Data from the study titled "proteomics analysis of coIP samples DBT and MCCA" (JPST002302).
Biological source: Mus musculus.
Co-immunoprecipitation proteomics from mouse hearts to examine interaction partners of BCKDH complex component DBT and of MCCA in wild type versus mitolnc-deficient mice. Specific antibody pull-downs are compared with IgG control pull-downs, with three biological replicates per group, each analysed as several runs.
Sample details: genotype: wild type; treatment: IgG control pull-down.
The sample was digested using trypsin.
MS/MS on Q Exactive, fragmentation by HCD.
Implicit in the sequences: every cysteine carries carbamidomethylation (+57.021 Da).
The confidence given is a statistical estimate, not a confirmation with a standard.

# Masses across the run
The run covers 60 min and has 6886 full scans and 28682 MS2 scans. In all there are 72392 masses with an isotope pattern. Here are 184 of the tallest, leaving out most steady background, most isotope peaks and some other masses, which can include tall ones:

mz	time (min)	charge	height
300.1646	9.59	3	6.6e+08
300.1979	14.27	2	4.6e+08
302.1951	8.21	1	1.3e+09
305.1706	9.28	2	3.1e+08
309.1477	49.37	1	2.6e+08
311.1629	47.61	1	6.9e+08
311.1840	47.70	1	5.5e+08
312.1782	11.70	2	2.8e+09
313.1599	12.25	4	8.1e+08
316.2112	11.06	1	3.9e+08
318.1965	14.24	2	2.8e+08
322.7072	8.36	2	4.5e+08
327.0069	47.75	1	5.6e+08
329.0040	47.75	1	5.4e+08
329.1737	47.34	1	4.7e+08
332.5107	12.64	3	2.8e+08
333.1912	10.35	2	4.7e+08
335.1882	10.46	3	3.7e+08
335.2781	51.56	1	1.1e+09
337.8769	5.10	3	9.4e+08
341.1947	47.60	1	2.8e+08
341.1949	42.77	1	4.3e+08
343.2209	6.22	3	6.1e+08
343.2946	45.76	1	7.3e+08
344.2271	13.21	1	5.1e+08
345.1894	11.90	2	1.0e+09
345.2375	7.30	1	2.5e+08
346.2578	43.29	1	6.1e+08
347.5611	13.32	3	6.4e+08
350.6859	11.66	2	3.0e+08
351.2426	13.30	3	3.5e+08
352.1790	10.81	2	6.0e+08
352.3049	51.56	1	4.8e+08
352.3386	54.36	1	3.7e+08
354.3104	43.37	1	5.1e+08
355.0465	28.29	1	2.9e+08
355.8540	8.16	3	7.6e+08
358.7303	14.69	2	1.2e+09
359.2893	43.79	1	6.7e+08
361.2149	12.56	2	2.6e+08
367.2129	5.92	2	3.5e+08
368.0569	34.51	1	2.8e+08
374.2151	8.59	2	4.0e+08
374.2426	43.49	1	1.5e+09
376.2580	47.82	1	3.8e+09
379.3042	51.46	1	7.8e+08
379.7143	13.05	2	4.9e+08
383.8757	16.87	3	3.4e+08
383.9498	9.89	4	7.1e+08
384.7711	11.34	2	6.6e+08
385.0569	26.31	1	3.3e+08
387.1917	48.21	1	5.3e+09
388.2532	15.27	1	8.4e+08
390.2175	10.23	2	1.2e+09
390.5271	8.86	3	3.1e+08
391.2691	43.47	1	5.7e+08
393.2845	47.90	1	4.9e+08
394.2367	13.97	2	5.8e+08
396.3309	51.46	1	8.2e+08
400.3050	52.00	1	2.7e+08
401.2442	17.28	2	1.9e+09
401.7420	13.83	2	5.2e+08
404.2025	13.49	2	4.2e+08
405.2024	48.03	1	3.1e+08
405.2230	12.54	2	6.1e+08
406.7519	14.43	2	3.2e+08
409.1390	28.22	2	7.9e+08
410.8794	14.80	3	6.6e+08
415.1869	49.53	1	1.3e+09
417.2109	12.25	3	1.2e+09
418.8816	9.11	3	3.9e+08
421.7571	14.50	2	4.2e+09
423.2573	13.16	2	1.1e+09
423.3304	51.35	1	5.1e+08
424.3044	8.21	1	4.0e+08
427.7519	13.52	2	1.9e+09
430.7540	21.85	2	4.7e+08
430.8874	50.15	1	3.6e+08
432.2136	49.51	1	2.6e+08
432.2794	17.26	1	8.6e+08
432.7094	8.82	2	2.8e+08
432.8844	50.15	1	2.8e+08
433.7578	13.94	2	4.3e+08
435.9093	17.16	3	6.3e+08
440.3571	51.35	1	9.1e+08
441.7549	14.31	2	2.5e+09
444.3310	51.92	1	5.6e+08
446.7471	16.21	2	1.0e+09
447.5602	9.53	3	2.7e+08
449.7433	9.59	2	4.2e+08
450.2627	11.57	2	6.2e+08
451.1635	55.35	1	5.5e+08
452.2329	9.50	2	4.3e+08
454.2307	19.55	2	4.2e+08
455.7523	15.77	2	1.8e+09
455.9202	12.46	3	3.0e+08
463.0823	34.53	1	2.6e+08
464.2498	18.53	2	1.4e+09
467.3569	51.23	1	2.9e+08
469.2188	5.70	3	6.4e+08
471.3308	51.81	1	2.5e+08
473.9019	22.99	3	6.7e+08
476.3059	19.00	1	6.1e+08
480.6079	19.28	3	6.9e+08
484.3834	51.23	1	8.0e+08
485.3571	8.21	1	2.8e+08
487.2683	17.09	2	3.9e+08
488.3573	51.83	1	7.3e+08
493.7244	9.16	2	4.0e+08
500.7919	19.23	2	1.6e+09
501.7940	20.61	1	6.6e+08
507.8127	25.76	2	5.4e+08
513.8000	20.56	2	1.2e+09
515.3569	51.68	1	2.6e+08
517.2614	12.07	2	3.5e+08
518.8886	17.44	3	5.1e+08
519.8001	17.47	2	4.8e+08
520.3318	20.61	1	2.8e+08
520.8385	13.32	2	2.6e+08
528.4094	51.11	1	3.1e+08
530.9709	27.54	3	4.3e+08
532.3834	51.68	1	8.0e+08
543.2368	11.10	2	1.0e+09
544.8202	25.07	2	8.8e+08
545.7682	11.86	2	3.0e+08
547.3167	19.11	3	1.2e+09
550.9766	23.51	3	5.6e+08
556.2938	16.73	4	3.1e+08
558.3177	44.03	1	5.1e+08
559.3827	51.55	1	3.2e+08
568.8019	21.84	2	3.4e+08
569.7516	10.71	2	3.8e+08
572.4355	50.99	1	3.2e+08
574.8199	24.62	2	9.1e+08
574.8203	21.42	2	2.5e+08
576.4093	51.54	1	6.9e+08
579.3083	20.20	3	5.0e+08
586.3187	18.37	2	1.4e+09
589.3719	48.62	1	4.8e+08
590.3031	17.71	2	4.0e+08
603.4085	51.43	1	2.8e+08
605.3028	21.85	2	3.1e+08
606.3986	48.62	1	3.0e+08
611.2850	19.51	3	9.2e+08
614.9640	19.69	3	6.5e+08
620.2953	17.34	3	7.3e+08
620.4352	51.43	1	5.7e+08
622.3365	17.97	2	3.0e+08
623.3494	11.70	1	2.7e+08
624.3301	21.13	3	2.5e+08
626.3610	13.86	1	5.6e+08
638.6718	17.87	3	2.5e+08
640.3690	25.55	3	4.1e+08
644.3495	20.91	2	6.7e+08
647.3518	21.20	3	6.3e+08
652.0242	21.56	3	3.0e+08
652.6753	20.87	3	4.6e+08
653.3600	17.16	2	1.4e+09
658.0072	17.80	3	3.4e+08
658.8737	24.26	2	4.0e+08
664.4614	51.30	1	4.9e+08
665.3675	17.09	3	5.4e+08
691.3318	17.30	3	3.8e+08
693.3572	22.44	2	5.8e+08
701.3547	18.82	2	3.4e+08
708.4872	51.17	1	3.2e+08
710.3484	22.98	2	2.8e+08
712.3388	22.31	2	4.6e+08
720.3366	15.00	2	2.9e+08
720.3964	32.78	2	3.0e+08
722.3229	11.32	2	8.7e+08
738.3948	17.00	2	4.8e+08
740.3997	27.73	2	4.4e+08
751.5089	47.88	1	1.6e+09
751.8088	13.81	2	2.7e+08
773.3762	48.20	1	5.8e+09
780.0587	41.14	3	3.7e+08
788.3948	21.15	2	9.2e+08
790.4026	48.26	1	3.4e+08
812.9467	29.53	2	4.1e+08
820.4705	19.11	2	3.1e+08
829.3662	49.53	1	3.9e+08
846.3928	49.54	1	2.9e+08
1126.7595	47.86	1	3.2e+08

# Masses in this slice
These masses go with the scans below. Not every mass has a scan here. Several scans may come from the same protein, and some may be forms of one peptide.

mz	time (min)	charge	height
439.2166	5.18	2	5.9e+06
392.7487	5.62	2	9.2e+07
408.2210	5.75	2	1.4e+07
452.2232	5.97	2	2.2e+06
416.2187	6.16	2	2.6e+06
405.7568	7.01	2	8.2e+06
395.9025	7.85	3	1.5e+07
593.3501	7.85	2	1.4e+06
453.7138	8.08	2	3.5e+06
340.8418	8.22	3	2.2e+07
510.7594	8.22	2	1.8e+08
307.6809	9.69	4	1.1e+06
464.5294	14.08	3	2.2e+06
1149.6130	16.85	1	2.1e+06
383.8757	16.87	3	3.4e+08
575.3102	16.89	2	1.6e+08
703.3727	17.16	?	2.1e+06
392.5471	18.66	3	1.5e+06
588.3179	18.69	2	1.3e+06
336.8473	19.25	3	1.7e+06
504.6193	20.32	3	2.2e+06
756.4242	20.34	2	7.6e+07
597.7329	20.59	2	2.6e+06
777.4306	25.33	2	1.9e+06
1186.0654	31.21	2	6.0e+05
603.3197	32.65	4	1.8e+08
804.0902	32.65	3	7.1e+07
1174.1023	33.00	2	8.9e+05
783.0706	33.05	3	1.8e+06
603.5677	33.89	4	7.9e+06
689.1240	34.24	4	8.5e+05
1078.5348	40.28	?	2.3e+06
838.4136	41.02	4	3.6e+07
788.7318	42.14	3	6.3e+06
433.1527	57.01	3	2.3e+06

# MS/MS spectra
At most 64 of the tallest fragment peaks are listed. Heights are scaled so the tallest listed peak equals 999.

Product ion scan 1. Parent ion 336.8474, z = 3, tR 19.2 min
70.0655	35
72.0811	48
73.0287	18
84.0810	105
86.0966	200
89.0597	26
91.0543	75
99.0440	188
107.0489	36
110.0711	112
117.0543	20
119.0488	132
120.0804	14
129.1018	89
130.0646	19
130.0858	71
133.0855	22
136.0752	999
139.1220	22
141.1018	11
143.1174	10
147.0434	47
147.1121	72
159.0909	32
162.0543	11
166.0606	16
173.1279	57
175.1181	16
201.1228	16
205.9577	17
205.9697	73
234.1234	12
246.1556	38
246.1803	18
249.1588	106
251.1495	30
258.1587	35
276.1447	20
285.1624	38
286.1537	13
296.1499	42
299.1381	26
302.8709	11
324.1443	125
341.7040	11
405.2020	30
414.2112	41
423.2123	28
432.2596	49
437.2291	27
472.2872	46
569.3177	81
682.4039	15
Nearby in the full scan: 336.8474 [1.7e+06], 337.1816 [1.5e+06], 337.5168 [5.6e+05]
Candidates, best first:
#1 YYIHWVK	0.85
#2 YYLHWVK	0.05
These differ only by I and L, which have the same mass.
Protein: Igh protein (Igh, Q91WT1)
Fragment assignments, taking the likeliest candidate: imm V 72.0811, imm K-NH3 84.0810, imm L/I 86.0966, imm H 110.0711, y1-H2O 129.1018, y1-NH3 130.0858, imm Y 136.0752, y1 147.1121, imm W 159.0909, y2 246.1803, IH internal 251.1495, WV-CO internal 258.1587, y4(2+) 285.1624, WV internal 286.1537, HW-CO internal 296.1499, a2 299.1381, HW internal 324.1443, y5(2+) 341.7040, YIH internal 414.2112, HWV internal 423.2123, y3 432.2596, IHW internal 437.2291, y4 569.3177, y5 682.4039

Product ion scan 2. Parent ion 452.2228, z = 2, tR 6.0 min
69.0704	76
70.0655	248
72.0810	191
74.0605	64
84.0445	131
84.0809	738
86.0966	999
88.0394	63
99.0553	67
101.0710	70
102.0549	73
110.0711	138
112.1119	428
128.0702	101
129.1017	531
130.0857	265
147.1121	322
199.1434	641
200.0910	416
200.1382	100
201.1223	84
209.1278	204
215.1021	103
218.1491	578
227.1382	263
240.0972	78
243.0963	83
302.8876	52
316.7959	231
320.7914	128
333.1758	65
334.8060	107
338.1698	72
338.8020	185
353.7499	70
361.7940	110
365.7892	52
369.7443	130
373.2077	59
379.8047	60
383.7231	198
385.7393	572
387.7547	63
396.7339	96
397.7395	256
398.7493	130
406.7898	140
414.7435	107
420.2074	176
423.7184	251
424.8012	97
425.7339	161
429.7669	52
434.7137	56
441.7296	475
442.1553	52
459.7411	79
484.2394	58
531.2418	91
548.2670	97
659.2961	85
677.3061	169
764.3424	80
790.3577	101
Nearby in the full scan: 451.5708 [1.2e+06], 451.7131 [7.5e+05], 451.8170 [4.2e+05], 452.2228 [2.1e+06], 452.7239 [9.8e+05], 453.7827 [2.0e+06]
Candidates, best first:
#1 (+26)-ISEQSDAK	0.85
#2 another sequence or form	0.15
Protein: ATP synthase F(1) complex subunit alpha, mitochondrial (Atp5f1a, Q03265)
Fragment assignments: imm E-H2O 84.0445, imm K-NH3 84.0809, imm L/I 86.0966, imm D 88.0394, imm Q 101.0710, imm E 102.0549, a1 112.1119, y1-H2O 129.1017, y1-NH3 130.0857, y1 147.1121, a2 199.1434, y2-H2O 200.1382, y2-NH3 201.1223, b2-H2O 209.1278, y2 218.1491, b2 227.1382, y3 333.1758, b3-H2O 338.1698, y4 420.2074, b4 484.2394, y5-NH3 531.2418, y5 548.2670, y6-H2O 659.2961, y6 677.3061, y7 764.3424

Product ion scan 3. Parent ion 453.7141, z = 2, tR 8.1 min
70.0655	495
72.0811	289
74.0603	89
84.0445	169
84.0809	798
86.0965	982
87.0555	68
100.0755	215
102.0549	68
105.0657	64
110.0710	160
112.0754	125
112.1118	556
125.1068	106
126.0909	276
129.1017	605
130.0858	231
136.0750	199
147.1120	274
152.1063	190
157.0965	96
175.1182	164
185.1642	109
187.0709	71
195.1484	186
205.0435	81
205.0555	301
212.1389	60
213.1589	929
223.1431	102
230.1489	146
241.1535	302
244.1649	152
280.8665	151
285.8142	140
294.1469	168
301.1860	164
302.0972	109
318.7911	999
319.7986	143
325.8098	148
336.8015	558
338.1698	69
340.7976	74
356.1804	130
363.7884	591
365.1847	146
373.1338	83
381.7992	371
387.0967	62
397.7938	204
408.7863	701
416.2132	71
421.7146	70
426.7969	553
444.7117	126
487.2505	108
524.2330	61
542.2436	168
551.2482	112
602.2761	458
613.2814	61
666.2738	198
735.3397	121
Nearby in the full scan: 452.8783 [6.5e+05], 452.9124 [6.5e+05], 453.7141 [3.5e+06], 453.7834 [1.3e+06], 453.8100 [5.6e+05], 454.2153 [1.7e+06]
Candidates, best first:
#1 (+26)-LTDADAM(ox)K	0.90
Protein: ATP synthase F(1) complex subunit alpha, mitochondrial (Atp5f1a, Q03265)
Fragment assignments: imm T 74.0603, imm K-NH3 84.0809, imm L/I 86.0965, a1 112.1118, y1-H2O 129.1017, y1-NH3 130.0858, y1 147.1120, a2 213.1589, b2-H2O 223.1431, y2-CH4SO 230.1489, b2 241.1535, y2 294.1469, y3-CH4SO 301.1860, DAD internal 302.0972, b3-H2O 338.1698, b3 356.1804, y3 365.1847, DADA internal 373.1338, y4-CH4SO 416.2132, precursor-CH4SO(2+) 421.7146, precursor-H2O(2+) 444.7117, y5-CH4SO 487.2505, b5-H2O 524.2330, b5 542.2436, y5 551.2482, y6-CH4SO 602.2761, b6 613.2814, y6 666.2738

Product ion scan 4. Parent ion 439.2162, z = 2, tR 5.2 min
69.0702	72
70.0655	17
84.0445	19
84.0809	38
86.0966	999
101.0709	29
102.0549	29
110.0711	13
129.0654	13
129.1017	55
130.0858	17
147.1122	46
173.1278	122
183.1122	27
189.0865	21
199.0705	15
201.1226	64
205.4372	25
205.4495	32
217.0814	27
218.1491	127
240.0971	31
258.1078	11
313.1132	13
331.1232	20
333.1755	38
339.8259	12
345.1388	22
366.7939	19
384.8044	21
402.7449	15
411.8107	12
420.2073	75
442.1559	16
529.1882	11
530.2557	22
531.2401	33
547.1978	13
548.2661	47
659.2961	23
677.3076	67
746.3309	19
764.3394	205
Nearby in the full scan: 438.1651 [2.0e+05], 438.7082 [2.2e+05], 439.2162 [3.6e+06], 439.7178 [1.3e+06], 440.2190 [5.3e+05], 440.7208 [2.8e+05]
Compared with scan 2, this peptide measures about 26.01 Da lighter. The peaks in common include that scan's y1, y2, y3, y4, y5, y6 and y7. Moved by the same mass: that scan's b2 to 201.1226.
Candidates, best first:
#1 ISEQSDAK	0.99
Protein: ATP synthase F(1) complex subunit alpha, mitochondrial (Atp5f1a, Q03265)
Fragment assignments: imm E-H2O 84.0445, imm K-NH3 84.0809, imm L/I 86.0966, imm Q 101.0709, imm E 102.0549, y1-H2O 129.1017, y1-NH3 130.0858, y1 147.1122, a2 173.1278, b2-H2O 183.1122, SE-CO internal 189.0865, SE-H2O internal 199.0705, b2 201.1226, SE internal 217.0814, y2 218.1491, EQ-H2O internal 240.0971, EQ internal 258.1078, QSD-H2O internal 313.1132, QSD internal 331.1232, y3 333.1755, SEQ internal 345.1388, y4 420.2073, y5-H2O 530.2557, y5-NH3 531.2401, y5 548.2661, y6-H2O 659.2961, y6 677.3076, y7-H2O 746.3309, y7 764.3394

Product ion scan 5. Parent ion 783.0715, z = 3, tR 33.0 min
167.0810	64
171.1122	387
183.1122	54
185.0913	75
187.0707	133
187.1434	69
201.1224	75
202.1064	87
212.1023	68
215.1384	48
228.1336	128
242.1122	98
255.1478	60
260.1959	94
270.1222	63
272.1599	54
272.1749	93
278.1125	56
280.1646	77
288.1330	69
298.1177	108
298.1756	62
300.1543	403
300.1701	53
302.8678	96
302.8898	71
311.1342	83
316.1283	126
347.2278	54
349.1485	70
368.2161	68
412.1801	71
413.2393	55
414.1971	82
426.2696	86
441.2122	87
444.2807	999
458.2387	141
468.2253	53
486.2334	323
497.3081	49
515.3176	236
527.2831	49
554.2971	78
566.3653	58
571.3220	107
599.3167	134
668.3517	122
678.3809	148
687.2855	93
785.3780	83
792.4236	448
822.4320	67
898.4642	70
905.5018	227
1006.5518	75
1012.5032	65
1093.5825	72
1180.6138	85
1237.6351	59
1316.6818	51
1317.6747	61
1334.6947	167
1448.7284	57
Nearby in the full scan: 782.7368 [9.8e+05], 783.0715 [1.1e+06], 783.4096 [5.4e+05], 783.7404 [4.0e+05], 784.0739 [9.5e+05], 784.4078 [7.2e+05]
Candidates, best first:
#1 LEWIGEINPDSSTINYAPSLK	0.85
#2 another sequence or form	0.15
Protein: Igh protein (Igh, Q4V9Z4)
Fragment assignments: a2 215.1384, y2 260.1959, PSL-H2O internal 280.1646, PSL internal 298.1756, IGE internal 300.1543, y3 347.2278, NYA internal 349.1485, IGEI internal 413.2393, GEIN internal 414.1971, y4-H2O 426.2696, y4 444.2807, EWIG internal 486.2334, y5-H2O 497.3081, y5 515.3176, a5 571.3220, b5 599.3167, y6 678.3809, y7 792.4236, y8 905.5018, y9 1006.5518, y10 1093.5825, y11 1180.6138

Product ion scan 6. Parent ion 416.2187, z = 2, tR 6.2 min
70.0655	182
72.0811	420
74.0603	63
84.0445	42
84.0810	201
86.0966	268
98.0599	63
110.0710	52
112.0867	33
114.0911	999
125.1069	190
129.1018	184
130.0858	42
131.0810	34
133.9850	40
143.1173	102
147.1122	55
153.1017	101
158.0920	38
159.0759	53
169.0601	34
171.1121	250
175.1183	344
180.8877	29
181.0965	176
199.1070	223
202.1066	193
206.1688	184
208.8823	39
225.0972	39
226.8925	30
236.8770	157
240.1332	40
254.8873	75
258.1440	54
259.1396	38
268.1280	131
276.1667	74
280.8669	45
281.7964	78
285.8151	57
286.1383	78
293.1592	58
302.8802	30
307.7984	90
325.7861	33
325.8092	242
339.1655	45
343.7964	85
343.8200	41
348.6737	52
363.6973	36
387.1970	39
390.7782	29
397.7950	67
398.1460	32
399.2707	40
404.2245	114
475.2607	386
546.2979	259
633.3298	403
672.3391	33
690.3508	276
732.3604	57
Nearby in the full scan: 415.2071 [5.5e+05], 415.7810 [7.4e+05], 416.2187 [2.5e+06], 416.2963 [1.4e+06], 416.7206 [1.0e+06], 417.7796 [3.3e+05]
Candidates, best first:
#1 (ac)-VGSAAQTR	0.85
#2 another sequence or form	0.15
Protein: ATP synthase F(1) complex subunit alpha, mitochondrial (Atp5f1a, Q03265)
Fragment assignments: imm V 72.0811, imm T 74.0603, imm Q-NH3 84.0445, imm R-NH3 112.0867, a1 114.0911, SA-CO internal 131.0810, y1-NH3 158.0920, SA internal 159.0759, a2 171.1121, y1 175.1183, b2-H2O 181.0965, b2 199.1070, a3 258.1440, y2-NH3 259.1396, b3-H2O 268.1280, y2 276.1667, b3 286.1383, b4-H2O 339.1655, y3-NH3 387.1970, y3 404.2245, y4 475.2607, y5 546.2979, y6 633.3298, y7-H2O 672.3391, y7 690.3508

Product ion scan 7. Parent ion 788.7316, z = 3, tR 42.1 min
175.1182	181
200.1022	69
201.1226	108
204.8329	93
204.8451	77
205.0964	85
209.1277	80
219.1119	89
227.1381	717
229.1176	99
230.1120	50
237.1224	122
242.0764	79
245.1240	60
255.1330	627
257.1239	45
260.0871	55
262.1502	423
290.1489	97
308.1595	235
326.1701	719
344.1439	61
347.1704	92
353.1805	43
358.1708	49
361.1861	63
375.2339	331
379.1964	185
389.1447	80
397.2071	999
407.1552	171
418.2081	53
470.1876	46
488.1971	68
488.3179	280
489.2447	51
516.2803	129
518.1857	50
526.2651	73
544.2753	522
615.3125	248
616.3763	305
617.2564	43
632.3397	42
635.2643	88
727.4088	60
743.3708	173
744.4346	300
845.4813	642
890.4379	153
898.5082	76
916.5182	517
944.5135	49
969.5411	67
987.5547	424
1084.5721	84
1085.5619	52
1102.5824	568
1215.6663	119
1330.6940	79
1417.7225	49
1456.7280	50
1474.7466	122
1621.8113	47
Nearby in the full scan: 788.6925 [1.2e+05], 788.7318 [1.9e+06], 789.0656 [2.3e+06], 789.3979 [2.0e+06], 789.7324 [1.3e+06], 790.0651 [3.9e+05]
Candidates, best first:
#1 (+26)-EVAAFAQFGSDLDAATQQLLSR	0.90
Protein: ATP synthase F(1) complex subunit alpha, mitochondrial (Atp5f1a, Q03265)
Fragment assignments: y1 175.1182, AQ internal 200.1022, LS internal 201.1226, FG internal 205.0964, AF internal 219.1119, a2 227.1381, DL internal 229.1176, TQ internal 230.1120, b2-H2O 237.1224, GSD-H2O internal 242.0764, y2-NH3 245.1240, b2 255.1330, QQ internal 257.1239, GSD internal 260.0871, y2 262.1502, AAF internal 290.1489, b3-H2O 308.1595, b3 326.1701, DLD internal 344.1439, FAQ internal 347.1704, TQQ internal 358.1708, AAFA internal 361.1861, y3 375.2339, b4-H2O 379.1964, b4 397.2071, FGSD internal 407.1552, AFAQ internal 418.2081, y4 488.3179, a5 516.2803, b5-H2O 526.2651, b5 544.2753, b6 615.3125, y5 616.3763, y6-NH3 727.4088, b7 743.3708, y6 744.4346, y7 845.4813, b8 890.4379, y8-H2O 898.5082, y8 916.5182, y9-H2O 969.5411, y9 987.5547, y10-H2O 1084.5721, y10-NH3 1085.5619, y10 1102.5824, y11 1215.6663, y12 1330.6940, y13 1417.7225, y14-H2O 1456.7280, y14 1474.7466, y15 1621.8113

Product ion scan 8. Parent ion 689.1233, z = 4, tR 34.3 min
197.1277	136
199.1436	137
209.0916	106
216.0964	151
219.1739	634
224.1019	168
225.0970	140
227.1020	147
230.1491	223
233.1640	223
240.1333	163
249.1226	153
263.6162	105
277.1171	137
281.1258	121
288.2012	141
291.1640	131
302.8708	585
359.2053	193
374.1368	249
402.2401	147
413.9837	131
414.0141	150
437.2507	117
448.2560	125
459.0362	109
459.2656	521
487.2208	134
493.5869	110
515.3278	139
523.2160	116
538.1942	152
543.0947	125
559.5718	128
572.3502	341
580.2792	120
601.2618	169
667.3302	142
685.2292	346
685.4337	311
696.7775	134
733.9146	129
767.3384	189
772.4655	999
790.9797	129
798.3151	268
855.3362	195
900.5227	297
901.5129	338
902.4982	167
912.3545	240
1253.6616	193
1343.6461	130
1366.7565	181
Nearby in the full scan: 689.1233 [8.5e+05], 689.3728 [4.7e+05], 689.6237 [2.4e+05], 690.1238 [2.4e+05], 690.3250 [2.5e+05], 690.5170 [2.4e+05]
Candidates, best first:
#1 ITKFENAFLSHVISQ(deam)HQSLLGNIR	0.45
#2 ITKFENAFLSHVISQHQ(deam)SLLGNIR	0.20
#3 ITKFEN(deam)AFLSHVISQHQSLLGNIR	0.15
#4 ITKFENAFLSHVISQHQSLLGNIR with an M+1 precursor	0.05
#5 another sequence or form	0.15
Protein: ATP synthase F(1) complex subunit alpha, mitochondrial (Atp5f1a, Q03265)
Fragment assignments, taking the likeliest candidate: b2-H2O 197.1277, y2 288.2012, LSHV internal 437.2507, y4 459.2656, y5 572.3502, y6 685.4337, y7 772.4655, y8 900.5227, y11 1253.6616

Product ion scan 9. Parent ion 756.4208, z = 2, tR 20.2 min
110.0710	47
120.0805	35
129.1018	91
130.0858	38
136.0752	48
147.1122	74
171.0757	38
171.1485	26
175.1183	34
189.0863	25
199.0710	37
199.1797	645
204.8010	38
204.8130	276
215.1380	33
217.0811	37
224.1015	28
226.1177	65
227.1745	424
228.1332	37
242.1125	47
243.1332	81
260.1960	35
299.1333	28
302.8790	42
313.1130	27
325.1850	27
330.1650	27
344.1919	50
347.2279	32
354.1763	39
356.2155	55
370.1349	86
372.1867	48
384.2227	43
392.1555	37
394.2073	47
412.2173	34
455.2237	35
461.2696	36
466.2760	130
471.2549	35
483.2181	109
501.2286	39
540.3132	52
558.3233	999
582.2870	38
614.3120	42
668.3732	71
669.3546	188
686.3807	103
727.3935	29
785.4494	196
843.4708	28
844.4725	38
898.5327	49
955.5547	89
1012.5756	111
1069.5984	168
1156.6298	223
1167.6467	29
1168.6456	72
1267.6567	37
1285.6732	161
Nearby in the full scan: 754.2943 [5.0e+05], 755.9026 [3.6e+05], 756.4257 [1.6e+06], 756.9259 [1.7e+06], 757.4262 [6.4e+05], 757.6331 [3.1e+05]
Candidates, best first:
#1 LLESGGGLVQPGGSLK	0.99
Protein: Igh protein (Igh, Q4V9Z4)
Fragment assignments: y1-H2O 129.1018, y1-NH3 130.0858, y1 147.1122, ES-CO internal 189.0863, ES-H2O internal 199.0710, a2 199.1797, LE-CO internal 215.1380, ES internal 217.0811, QP internal 226.1177, b2 227.1745, VQ internal 228.1332, LE internal 243.1332, y2 260.1960, PGGS internal 299.1333, VQP internal 325.1850, LES internal 330.1650, y3 347.2279, b3 356.2155, y8-H2O(2+) 384.2227, PGGSL internal 412.2173, y5 461.2696, y6-H2O 540.3132, y6 558.3233, b7 614.3120, y7-H2O 668.3732, y7-NH3 669.3546, y7 686.3807, b8 727.3935, y8 785.4494, y9 898.5327, y10 955.5547, y11 1012.5756, y12 1069.5984, y13 1156.6298, y14-H2O 1267.6567, y14 1285.6732

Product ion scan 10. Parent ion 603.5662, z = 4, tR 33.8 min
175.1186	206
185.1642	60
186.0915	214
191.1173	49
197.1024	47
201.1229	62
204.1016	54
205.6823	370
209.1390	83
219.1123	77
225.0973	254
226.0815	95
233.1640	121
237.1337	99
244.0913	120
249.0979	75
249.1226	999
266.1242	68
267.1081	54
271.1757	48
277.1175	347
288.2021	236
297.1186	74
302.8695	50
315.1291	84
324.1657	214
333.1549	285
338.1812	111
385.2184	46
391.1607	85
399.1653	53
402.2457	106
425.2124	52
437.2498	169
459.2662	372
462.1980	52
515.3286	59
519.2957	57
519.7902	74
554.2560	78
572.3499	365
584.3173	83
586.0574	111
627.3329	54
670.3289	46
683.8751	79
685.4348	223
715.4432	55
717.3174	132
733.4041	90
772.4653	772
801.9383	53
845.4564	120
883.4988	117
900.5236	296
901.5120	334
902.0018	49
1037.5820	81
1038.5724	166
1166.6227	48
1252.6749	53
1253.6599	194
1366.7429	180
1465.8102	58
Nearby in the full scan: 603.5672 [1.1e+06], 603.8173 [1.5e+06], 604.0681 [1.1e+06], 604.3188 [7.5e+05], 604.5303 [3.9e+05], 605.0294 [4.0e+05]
Candidates, best first:
#1 FENAFLSHVISQ(deam)HQSLLGNIR	0.55
#2 FENAFLSHVISQHQ(deam)SLLGNIR	0.40
The site of the modification is ambiguous.
Protein: ATP synthase F(1) complex subunit alpha, mitochondrial (Atp5f1a, Q03265)
Fragment assignments, taking the likeliest candidate: y1 175.1186, AF-CO internal 191.1173, SH-CO internal 197.1024, LS internal 201.1229, HV-CO internal 209.1390, AF internal 219.1123, SH internal 225.0973, EN-H2O internal 226.0815, HV internal 237.1337, EN internal 244.0913, a2 249.1226, HQ internal 266.1242, Q(deam)H internal 267.1081, y2-NH3 271.1757, b2 277.1175, y2 288.2021, ENA-H2O internal 297.1186, ENA internal 315.1291, SHV internal 324.1657, NAF internal 333.1549, LSH internal 338.1812, y3-NH3 385.2184, b3 391.1607, y3 402.2457, LSHV internal 437.2498, y4 459.2662, b4 462.1980, y9(2+) 519.2957, y5 572.3499, y11(2+) 627.3329, y12(2+) 683.8751, y6 685.4348, y13(2+) 733.4041, y7 772.4653, y14(2+) 801.9383, y15(2+) 845.4564, y8-NH3 883.4988, y8 900.5236, y16(2+) 902.0018, y9 1037.5820, y10 1166.6227, y11 1253.6599, y12 1366.7429, y13 1465.8102

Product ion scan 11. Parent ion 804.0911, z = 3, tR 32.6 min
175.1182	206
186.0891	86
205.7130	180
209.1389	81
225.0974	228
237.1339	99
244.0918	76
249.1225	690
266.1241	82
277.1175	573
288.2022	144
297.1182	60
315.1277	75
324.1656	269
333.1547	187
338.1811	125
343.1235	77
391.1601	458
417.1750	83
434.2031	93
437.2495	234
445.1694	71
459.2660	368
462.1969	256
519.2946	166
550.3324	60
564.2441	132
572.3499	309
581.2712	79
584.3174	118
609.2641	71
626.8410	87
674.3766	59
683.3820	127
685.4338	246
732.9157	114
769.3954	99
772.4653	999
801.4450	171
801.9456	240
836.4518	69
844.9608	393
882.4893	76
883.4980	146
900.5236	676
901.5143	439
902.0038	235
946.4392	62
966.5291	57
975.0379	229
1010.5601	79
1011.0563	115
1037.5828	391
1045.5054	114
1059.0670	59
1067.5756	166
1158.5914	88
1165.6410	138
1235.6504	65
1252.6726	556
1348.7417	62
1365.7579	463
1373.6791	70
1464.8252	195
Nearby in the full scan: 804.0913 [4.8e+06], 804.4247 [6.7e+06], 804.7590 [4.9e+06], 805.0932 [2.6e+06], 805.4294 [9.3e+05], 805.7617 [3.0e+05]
Candidates, best first:
#1 FENAFLSHVISQHQSLLGNIR	0.99
Protein: ATP synthase F(1) complex subunit alpha, mitochondrial (Atp5f1a, Q03265)
Fragment assignments: y1 175.1182, HV-CO internal 209.1389, SH internal 225.0974, HV internal 237.1339, EN internal 244.0918, a2 249.1225, QH internal 266.1241, b2 277.1175, y2 288.2022, ENA-H2O internal 297.1182, ENA internal 315.1277, SHV internal 324.1656, NAF internal 333.1547, LSH internal 338.1811, b3 391.1601, a4 434.2031, LSHV internal 437.2495, b4-NH3 445.1694, y4 459.2660, b4 462.1969, y9(2+) 519.2946, y5 572.3499, a5 581.2712, b5 609.2641, y11(2+) 626.8410, y12-H2O(2+) 674.3766, y12(2+) 683.3820, y6 685.4338, y13(2+) 732.9157, y7 772.4653, y14(2+) 801.4450, y14(2+) iso1 801.9456, y15-NH3(2+) 836.4518, y15(2+) 844.9608, y8-NH3 883.4980, y8 900.5236, b8 946.4392, y17-NH3(2+) 966.5291, y17(2+) 975.0379, y18(2+) 1010.5601, y18(2+) iso1 1011.0563, y9 1037.5828, b9 1045.5054, y19-NH3(2+) 1059.0670, y19(2+) 1067.5756, b10 1158.5914, y10 1165.6410, y11-NH3 1235.6504, y11 1252.6726, y12-NH3 1348.7417, y12 1365.7579, b12 1373.6791, y13 1464.8252

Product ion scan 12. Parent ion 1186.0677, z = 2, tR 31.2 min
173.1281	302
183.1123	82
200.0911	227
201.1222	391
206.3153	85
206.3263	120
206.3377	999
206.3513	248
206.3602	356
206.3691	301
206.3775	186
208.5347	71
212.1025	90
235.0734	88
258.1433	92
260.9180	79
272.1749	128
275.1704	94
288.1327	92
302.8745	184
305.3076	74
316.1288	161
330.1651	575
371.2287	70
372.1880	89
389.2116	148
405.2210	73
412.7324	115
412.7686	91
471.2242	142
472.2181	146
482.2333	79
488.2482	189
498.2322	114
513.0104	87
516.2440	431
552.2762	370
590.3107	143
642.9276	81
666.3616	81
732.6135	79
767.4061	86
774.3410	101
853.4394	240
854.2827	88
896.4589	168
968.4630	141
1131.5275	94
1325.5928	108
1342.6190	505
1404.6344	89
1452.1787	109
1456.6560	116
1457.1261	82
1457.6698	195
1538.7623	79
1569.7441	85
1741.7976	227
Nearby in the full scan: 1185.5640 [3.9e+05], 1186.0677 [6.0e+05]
Candidates, best first:
#1 SLEWIGN(deam)INPNYDSTIYNQK with an M+1 precursor	0.80
#2 SLEWIGNIN(deam)PNYDSTIYNQK with an M+1 precursor	0.05
Protein: Igh protein (Igh, Q58E61)
Fragment assignments, taking the likeliest candidate: a2 173.1281, b2-H2O 183.1123, b2 201.1222, NP internal 212.1025, y2-NH3 258.1433, y2 275.1704, EW-CO internal 288.1327, EW internal 316.1288, b3 330.1651, y3-NH3 372.1880, y3 389.2116, WIGN(deam) internal 472.2181, a4 488.2482, b4-H2O 498.2322, b4 516.2440, y4 552.2762, y7 853.4394, y8 968.4630, y9 1131.5275, y11-NH3 1325.5928, y11 1342.6190, y12 1456.6560, y12 iso1 1457.6698, y13 1569.7441, y15 1741.7976

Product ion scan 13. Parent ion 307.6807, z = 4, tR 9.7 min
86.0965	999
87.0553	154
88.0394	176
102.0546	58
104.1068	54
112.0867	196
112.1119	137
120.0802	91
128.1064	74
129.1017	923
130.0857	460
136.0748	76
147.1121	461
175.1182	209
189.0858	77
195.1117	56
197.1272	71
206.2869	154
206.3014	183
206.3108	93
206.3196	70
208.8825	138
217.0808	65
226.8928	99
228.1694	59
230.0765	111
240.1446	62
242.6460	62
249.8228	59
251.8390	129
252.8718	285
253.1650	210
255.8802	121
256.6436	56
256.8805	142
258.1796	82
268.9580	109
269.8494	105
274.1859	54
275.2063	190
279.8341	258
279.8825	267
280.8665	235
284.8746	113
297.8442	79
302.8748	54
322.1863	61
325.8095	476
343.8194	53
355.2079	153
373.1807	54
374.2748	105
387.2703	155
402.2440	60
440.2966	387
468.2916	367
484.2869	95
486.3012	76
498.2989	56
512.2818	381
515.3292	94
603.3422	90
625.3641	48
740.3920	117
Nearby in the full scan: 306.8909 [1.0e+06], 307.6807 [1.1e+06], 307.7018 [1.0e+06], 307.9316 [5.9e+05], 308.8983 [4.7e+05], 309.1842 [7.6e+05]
Candidates, best first:
#1 (ac)-LRAEIDNVKK	0.70
#2 another sequence or form	0.30
Protein: Keratin, type II cytoskeletal 5 (KRT5, P13647, Homo sapiens) (or a close relative), a common contaminant, if the peptide is right
Fragment assignments: imm L/I 86.0965, imm N 87.0553, imm D 88.0394, imm E 102.0546, imm R-NH3 112.0867, a1 128.1064, y1-H2O 129.1017, y1-NH3 130.0857, y1 147.1121, b4(2+) 256.6436, y2-NH3 258.1796, y2 275.2063, y3 374.2748, a4 484.2869, b4 512.2818, y5 603.3422, b5 625.3641, b6 740.3920

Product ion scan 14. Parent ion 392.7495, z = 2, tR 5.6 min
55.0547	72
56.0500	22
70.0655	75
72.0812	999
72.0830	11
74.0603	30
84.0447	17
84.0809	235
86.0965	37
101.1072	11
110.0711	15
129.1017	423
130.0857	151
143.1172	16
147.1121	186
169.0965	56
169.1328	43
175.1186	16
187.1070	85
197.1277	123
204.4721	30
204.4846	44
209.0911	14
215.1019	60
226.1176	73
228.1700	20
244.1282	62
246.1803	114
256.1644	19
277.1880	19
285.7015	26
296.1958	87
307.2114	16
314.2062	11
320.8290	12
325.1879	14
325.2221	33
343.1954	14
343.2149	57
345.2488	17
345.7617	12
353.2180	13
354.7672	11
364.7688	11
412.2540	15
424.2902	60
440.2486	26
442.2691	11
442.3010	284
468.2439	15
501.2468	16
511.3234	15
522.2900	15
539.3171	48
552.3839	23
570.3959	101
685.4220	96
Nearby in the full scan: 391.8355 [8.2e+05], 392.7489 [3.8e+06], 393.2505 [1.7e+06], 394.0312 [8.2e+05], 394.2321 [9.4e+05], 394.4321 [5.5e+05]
Candidates, best first:
#1 VKPDVVK	0.99
Protein: RRP15-like protein (Rrp15, Q9CYX7)
Fragment assignments: imm P 70.0655, imm V 72.0812, imm K-NH3 84.0809, imm K 101.1072, y1-H2O 129.1017, y1-NH3 130.0857, y1 147.1121, DV-CO internal 187.1070, DV internal 215.1019, b2 228.1700, y2 246.1803, b3-H2O 307.2114, b3 325.2221, y6(2+) 343.2149, y3 345.2488, a4 412.2540, b4 440.2486, y4-H2O 442.2691, a5 511.3234, b5-NH3 522.2900, b5 539.3171, y6 685.4220

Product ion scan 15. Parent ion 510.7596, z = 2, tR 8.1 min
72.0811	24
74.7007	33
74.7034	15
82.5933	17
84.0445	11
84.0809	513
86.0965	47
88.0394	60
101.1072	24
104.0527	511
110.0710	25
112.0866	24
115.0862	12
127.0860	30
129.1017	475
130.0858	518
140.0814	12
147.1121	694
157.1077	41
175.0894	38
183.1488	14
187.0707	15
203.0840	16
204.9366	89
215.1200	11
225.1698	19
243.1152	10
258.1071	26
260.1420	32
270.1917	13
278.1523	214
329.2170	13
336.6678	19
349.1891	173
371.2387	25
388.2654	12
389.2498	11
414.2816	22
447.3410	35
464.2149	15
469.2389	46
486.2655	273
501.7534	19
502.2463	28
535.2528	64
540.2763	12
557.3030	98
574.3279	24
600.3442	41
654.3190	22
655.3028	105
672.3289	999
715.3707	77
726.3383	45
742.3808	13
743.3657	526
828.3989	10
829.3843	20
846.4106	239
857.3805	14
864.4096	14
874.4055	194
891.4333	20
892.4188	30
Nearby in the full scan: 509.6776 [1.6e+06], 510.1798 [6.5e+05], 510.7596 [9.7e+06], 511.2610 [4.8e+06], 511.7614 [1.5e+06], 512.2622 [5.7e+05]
Candidates, best first:
#1 RLTDADAMK	0.99
Protein: ATP synthase F(1) complex subunit alpha, mitochondrial (Atp5f1a, Q03265)
Fragment assignments: imm K-NH3 84.0809, imm L/I 86.0965, imm D 88.0394, imm K 101.1072, imm M 104.0527, imm R-NH3 112.0866, y1-H2O 129.1017, y1-NH3 130.0858, y1 147.1121, AM-CO internal 175.0894, DA internal 187.0707, AM internal 203.0840, ADA internal 258.1071, y2-H2O 260.1420, b2 270.1917, y2 278.1523, b6(2+) 336.6678, y3 349.1891, b3 371.2387, y4 464.2149, b4-NH3 469.2389, b4 486.2655, precursor-H2O(2+) 501.7534, precursor-NH3(2+) 502.2463, y5 535.2528, b5-NH3 540.2763, b5 557.3030, b6-H2O 654.3190, b6-NH3 655.3028, b6 672.3289, a7 715.3707, b7-NH3 726.3383, b7 743.3657, a8 846.4106, b8-NH3 857.3805, y8 864.4096, b8 874.4055

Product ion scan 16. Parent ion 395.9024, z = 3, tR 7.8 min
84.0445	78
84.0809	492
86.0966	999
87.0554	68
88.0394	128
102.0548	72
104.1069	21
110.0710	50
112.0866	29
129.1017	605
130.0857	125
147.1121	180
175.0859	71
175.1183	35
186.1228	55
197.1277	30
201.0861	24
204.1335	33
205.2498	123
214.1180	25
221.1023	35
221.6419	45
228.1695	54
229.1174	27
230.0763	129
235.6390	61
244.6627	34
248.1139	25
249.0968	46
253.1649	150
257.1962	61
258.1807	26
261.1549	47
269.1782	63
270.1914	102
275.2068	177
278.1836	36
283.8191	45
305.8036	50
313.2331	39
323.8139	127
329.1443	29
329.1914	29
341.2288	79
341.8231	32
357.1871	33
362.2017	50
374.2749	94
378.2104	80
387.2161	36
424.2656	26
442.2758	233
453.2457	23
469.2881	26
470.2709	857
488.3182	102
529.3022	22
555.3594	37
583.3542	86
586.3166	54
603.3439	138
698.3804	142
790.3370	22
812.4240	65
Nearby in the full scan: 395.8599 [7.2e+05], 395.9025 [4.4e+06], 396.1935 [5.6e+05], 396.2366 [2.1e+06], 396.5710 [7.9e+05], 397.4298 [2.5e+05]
Candidates, best first:
#1 LRAEIDNVKK	0.99
Protein: Keratin, type II cytoskeletal 5 (KRT5, P13647, Homo sapiens) (or a close relative), a common contaminant
Fragment assignments: imm E-H2O 84.0445, imm K-NH3 84.0809, imm L/I 86.0966, imm N 87.0554, imm D 88.0394, imm E 102.0548, imm R-NH3 112.0866, y1-H2O 129.1017, y1-NH3 130.0857, y1 147.1121, NV-CO internal 186.1228, AE internal 201.0861, NV internal 214.1180, VK internal 228.1695, ID internal 229.1174, DN internal 230.0763, b4(2+) 235.6390, y4(2+) 244.6627, b2-NH3 253.1649, y2-H2O 257.1962, y2-NH3 258.1807, b2 270.1914, y2 275.2068, a3 313.2331, DNV internal 329.1443, b3 341.2288, RAE internal 357.1871, y3 374.2749, a4 442.2758, b4-NH3 453.2457, b4 470.2709, y4 488.3182, a5 555.3594, b5 583.3542, y5-NH3 586.3166, y5 603.3439, b6 698.3804, b7 812.4240

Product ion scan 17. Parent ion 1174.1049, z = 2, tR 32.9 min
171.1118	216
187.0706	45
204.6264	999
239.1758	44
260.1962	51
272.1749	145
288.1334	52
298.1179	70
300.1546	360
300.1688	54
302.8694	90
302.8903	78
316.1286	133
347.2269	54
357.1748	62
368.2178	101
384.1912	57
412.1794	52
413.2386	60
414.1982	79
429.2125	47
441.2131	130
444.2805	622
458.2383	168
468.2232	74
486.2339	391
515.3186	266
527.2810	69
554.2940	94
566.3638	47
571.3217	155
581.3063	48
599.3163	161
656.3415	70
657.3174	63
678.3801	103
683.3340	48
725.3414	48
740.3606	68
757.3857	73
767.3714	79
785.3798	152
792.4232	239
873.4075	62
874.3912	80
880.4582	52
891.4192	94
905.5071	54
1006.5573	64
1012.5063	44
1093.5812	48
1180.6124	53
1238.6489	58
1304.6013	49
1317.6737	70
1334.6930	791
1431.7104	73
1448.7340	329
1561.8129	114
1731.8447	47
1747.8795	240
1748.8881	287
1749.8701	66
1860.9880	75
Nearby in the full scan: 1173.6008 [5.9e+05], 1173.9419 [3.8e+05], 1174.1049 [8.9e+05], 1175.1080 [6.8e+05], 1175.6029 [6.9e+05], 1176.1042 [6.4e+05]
The same neutral mass as scan 5, in a different charge state and at about the same time. Recurring here: that scan's y4, y5, y6, y7, y8, y9, y10 and y11.
Candidates, best first:
#1 LEWIGEINPDSSTINYAPSLK	0.50
#2 LEWGIEINPDSSTINYAPSLK	0.35
These differ by one swap of neighbours.
Protein: Igh protein (Igh, Q4V9Z4), if the peptide is right
Fragment assignments, taking the likeliest candidate: y2 260.1962, IGE internal 300.1546, y3 347.2269, EIN internal 357.1748, IGEI internal 413.2386, GEIN internal 414.1982, b3 429.2125, y4 444.2805, EWIG internal 486.2339, y5 515.3186, a5 571.3217, b5-H2O 581.3063, b5 599.3163, y6 678.3801, y7 792.4232, y8 905.5071, y9 1006.5573, y10 1093.5812, y11 1180.6124, y16-NH3 1731.8447

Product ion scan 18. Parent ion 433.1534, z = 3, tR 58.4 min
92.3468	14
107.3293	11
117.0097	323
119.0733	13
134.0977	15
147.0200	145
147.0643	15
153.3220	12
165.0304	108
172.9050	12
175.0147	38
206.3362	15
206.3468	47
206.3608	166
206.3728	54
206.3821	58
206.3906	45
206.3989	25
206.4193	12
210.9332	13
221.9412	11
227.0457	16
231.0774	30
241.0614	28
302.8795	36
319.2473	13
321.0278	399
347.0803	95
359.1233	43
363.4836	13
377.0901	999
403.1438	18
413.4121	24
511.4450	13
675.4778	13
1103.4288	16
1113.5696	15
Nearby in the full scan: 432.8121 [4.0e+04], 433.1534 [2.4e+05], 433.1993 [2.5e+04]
Candidates, best first: none found

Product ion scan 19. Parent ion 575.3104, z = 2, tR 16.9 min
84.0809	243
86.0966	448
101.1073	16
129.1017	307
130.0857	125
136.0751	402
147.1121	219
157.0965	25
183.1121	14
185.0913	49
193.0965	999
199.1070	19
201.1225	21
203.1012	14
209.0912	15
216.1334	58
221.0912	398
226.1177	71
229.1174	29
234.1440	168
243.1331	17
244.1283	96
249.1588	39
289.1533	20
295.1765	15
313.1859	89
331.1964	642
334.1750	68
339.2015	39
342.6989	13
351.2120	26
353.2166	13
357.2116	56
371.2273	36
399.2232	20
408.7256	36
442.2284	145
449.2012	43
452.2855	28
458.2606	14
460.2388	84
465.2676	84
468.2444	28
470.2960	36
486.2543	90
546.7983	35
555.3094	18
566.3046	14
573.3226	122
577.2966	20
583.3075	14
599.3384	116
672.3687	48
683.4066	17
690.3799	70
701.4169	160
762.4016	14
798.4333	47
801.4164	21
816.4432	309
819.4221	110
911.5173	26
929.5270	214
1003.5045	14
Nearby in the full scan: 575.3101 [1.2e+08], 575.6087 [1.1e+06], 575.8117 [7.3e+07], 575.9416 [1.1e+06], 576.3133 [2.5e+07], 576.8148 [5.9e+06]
Candidates, best first:
#1 GYLDKLEPSK	0.99
Protein: ATP synthase F(1) complex subunit alpha, mitochondrial (Atp5f1a, Q03265)
Fragment assignments: imm K-NH3 84.0809, imm L/I 86.0966, imm K 101.1073, y1-H2O 129.1017, y1-NH3 130.0857, imm Y 136.0751, y1 147.1121, PS-CO internal 157.0965, PS internal 185.0913, a2 193.0965, LD-CO internal 201.1225, y2-H2O 216.1334, b2 221.0912, LD internal 229.1174, y2 234.1440, LE internal 243.1331, DK internal 244.1283, b5(2+) 289.1533, y3-H2O 313.1859, y3 331.1964, b3 334.1750, y6-NH3(2+) 342.6989, y6(2+) 351.2120, KLE-H2O internal 353.2166, LDK internal 357.2116, KLE internal 371.2273, y7(2+) 408.7256, y4-H2O 442.2284, b4 449.2012, y4 460.2388, y8(2+) 465.2676, LDKL internal 470.2960, DKLE internal 486.2543, y9(2+) 546.7983, y5-H2O 555.3094, precursor-H2O(2+) 566.3046, y5 573.3226, b5 577.2966, b6-H2O 672.3687, y6-H2O 683.4066, b6 690.3799, y6 701.4169, y7-H2O 798.4333, b7-H2O 801.4164, y7 816.4432, b7 819.4221, y8-H2O 911.5173, y8 929.5270, b9 1003.5045

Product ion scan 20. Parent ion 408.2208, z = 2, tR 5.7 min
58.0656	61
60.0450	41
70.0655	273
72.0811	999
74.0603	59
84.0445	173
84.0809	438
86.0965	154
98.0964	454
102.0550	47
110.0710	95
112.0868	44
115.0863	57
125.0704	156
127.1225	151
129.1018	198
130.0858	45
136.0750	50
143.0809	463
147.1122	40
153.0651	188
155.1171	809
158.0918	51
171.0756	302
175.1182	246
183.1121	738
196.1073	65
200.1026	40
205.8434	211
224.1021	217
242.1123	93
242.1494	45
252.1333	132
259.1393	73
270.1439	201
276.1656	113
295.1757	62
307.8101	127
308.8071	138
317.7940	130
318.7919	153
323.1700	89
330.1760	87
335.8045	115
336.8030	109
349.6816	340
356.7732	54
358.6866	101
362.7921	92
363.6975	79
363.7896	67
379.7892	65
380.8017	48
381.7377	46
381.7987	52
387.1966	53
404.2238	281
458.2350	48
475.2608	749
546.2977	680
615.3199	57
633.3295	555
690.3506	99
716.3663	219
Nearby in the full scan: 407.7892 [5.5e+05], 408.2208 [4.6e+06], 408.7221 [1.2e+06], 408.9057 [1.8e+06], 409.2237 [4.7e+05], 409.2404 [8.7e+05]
Against scan 6, the neutral mass is about 16.00 Da lighter. Recurring here: that scan's y1, y2, y3, y4, y5, y6 and y7. Shifted by that mass: that scan's b2 to 183.1121, b3 to 270.1439.
Candidates, best first:
#1 (+26)-VGSAAQTR	0.75
#2 another sequence or form	0.25
Protein: ATP synthase F(1) complex subunit alpha, mitochondrial (Atp5f1a, Q03265), if the peptide is right
Fragment assignments: imm S 60.0450, imm V 72.0811, imm T 74.0603, imm Q-NH3 84.0445, a1 98.0964, imm R-NH3 112.0868, AA-CO internal 115.0863, AA internal 143.0809, a2 155.1171, y1-NH3 158.0918, y1 175.1182, b2 183.1121, AQ internal 200.1026, a3 242.1494, b3-H2O 252.1333, y2-NH3 259.1393, b3 270.1439, y2 276.1656, b4-H2O 323.1700, y3-NH3 387.1966, y3 404.2238, y4-NH3 458.2350, y4 475.2608, y5 546.2977, y6-H2O 615.3199, y6 633.3295, y7 690.3506

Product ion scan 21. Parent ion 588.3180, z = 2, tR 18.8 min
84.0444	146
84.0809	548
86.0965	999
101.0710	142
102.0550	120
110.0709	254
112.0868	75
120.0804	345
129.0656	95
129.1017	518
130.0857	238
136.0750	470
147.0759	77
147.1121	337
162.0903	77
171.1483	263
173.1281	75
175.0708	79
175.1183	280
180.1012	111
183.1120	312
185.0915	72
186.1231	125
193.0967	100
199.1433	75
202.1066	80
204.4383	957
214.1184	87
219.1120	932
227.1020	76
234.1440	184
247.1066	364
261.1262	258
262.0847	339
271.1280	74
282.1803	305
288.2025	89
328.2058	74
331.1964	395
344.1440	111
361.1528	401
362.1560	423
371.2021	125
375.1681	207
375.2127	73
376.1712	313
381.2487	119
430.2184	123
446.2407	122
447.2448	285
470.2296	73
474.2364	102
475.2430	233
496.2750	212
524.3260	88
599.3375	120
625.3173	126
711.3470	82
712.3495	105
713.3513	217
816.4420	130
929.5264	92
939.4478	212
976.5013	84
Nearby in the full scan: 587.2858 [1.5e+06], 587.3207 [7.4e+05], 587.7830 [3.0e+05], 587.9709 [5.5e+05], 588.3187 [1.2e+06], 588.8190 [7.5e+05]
Compared with scan 19, this peptide measures about 26.02 Da heavier. The peaks in common include that scan's y1, y2, y3, y7 and y8. Moved by the same mass: scan 19's b2 to 247.1066.
Candidates, best first:
#1 (+26)-GYLDKLEPSK	0.85
#2 another sequence or form	0.15
Protein: ATP synthase F(1) complex subunit alpha, mitochondrial (Atp5f1a, Q03265)
Fragment assignments: b1 84.0444, imm K-NH3 84.0809, imm L/I 86.0965, imm E 102.0550, y1-H2O 129.1017, y1-NH3 130.0857, imm Y 136.0750, y1 147.1121, a2 219.1120, y2 234.1440, b2 247.1066, y3 331.1964, y7 816.4420, y8 929.5264

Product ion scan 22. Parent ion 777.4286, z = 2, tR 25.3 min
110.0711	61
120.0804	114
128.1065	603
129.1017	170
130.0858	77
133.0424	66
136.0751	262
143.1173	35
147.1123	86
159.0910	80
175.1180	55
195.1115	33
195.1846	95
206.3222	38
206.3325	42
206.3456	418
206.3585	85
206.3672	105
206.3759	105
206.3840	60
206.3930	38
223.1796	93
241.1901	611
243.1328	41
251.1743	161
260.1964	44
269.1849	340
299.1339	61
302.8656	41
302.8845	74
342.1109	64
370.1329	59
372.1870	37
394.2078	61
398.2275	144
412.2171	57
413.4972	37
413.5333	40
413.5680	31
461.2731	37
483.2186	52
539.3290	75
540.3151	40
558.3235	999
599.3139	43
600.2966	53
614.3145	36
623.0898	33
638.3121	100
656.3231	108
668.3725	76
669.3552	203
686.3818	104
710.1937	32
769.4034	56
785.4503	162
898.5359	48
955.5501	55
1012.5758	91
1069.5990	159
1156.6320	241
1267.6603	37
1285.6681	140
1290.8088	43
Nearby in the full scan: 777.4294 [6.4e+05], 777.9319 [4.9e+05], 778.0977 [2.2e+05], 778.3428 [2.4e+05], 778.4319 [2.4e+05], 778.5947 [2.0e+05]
Against scan 9, the neutral mass is about 42.02 Da heavier. Shared peaks include that scan's y7, y8, y9, y10, y11, y12, y13 and y14. Shifted by that mass: scan 9's b2 to 269.1849, b3 to 398.2275, b7 to 656.3231, b8 to 769.4034.
Candidates, best first:
#1 (ac)-LLESGGGLVQPGGSLK	0.85
#2 another sequence or form	0.15
Protein: Igh protein (Igh, Q4V9Z4)
Fragment assignments: a1 128.1065, y1-H2O 129.1017, y1-NH3 130.0858, y1 147.1123, a2 241.1901, LE internal 243.1328, b2-H2O 251.1743, y2 260.1964, b2 269.1849, PGGS internal 299.1339, b3 398.2275, PGGSL internal 412.2171, y5 461.2731, y6-H2O 540.3151, y6 558.3235, b7-H2O 638.3121, b7 656.3231, y7-H2O 668.3725, y7-NH3 669.3552, y7 686.3818, b8 769.4034, y8 785.4503, y9 898.5359, y10 955.5501, y11 1012.5758, y12 1069.5990, y13 1156.6320, y14-H2O 1267.6603, y14 1285.6681

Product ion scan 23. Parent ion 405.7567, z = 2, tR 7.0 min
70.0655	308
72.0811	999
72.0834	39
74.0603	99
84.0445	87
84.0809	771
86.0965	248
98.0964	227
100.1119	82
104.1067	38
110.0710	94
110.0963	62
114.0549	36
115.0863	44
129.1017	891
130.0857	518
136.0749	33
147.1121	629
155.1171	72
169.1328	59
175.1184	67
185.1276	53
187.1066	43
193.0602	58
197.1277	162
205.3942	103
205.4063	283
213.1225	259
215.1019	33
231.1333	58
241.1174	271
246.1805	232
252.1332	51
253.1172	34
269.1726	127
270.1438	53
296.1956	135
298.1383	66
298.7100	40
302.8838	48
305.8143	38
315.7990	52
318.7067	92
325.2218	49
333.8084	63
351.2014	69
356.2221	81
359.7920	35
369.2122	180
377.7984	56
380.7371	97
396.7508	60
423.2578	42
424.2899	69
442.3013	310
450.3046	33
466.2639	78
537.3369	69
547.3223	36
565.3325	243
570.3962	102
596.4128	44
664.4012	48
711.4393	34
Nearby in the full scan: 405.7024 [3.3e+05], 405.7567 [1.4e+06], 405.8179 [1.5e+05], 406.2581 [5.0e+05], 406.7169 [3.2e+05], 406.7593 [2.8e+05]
Candidates, best first: unknown

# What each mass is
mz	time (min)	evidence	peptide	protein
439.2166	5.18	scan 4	ISEQSDAK	Atp5f1a
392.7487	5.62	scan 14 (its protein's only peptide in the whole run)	VKPDVVK	Rrp15 (rests on one peptide)
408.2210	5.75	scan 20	(+26)-VGSAAQTR (uncertain)	Atp5f1a, if the peptide is right
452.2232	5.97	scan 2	(+26)-ISEQSDAK	Atp5f1a
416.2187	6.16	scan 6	(ac)-VGSAAQTR	Atp5f1a
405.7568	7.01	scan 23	unlabelled	-
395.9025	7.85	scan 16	LRAEIDNVKK	KRT5 of Homo sapiens (or a close relative), a contaminant
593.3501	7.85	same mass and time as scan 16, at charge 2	LRAEIDNVKK	KRT5 of Homo sapiens (or a close relative), a contaminant
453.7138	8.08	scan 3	(+26)-LTDADAM(ox)K	Atp5f1a
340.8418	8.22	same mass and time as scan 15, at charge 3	RLTDADAMK	Atp5f1a
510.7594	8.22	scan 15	RLTDADAMK	Atp5f1a
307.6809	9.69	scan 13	(ac)-LRAEIDNVKK (uncertain)	KRT5 of Homo sapiens (or a close relative), a contaminant, if the peptide is right
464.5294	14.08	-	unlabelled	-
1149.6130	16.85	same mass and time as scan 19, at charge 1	GYLDKLEPSK	Atp5f1a
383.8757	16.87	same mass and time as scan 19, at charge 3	GYLDKLEPSK	Atp5f1a
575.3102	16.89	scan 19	GYLDKLEPSK	Atp5f1a
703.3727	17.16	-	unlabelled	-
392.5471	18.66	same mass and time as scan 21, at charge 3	(+26)-GYLDKLEPSK	Atp5f1a
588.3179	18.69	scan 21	(+26)-GYLDKLEPSK	Atp5f1a
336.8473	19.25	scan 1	YYIHWVK	Igh
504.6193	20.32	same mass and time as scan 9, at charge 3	LLESGGGLVQPGGSLK	Igh
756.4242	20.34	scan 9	LLESGGGLVQPGGSLK	Igh
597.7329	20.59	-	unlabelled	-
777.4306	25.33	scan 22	(ac)-LLESGGGLVQPGGSLK	Igh
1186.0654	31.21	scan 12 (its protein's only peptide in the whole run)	SLEWIGN(deam)INPNYDSTIYNQK with an M+1 precursor (uncertain)	Igh (rests on one peptide)
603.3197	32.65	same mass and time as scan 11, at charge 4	FENAFLSHVISQHQSLLGNIR	Atp5f1a
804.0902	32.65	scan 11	FENAFLSHVISQHQSLLGNIR	Atp5f1a
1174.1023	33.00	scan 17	LEWIGEINPDSSTINYAPSLK (uncertain)	Igh, if the peptide is right
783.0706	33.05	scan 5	LEWIGEINPDSSTINYAPSLK	Igh
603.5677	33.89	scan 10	FENAFLSHVISQ(deam)HQSLLGNIR (site uncertain)	Atp5f1a
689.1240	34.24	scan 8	ITKFENAFLSHVISQ(deam)HQSLLGNIR (modification uncertain)	Atp5f1a
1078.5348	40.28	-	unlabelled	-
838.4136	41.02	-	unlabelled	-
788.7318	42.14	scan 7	(+26)-EVAAFAQFGSDLDAATQQLLSR	Atp5f1a
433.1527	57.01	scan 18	unlabelled	-

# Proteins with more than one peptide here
- Scans 2, 3, 4, 6, 7, 8, 10, 11, 15, 19 and 21: 8 peptides of ATP synthase F(1) complex subunit alpha, mitochondrial (Atp5f1a, Q03265). These scans cover residues 262-270, 417-424, 442-463, 494-527 and 532-539 of its 553 residues. Scan 20 may belong here too.
- Scans 5, 9 and 22: 2 peptides of Igh protein (Igh, Q4V9Z4). These scans cover residues 22-37 and 63-83 of its 476 residues. Scan 17 may belong here too.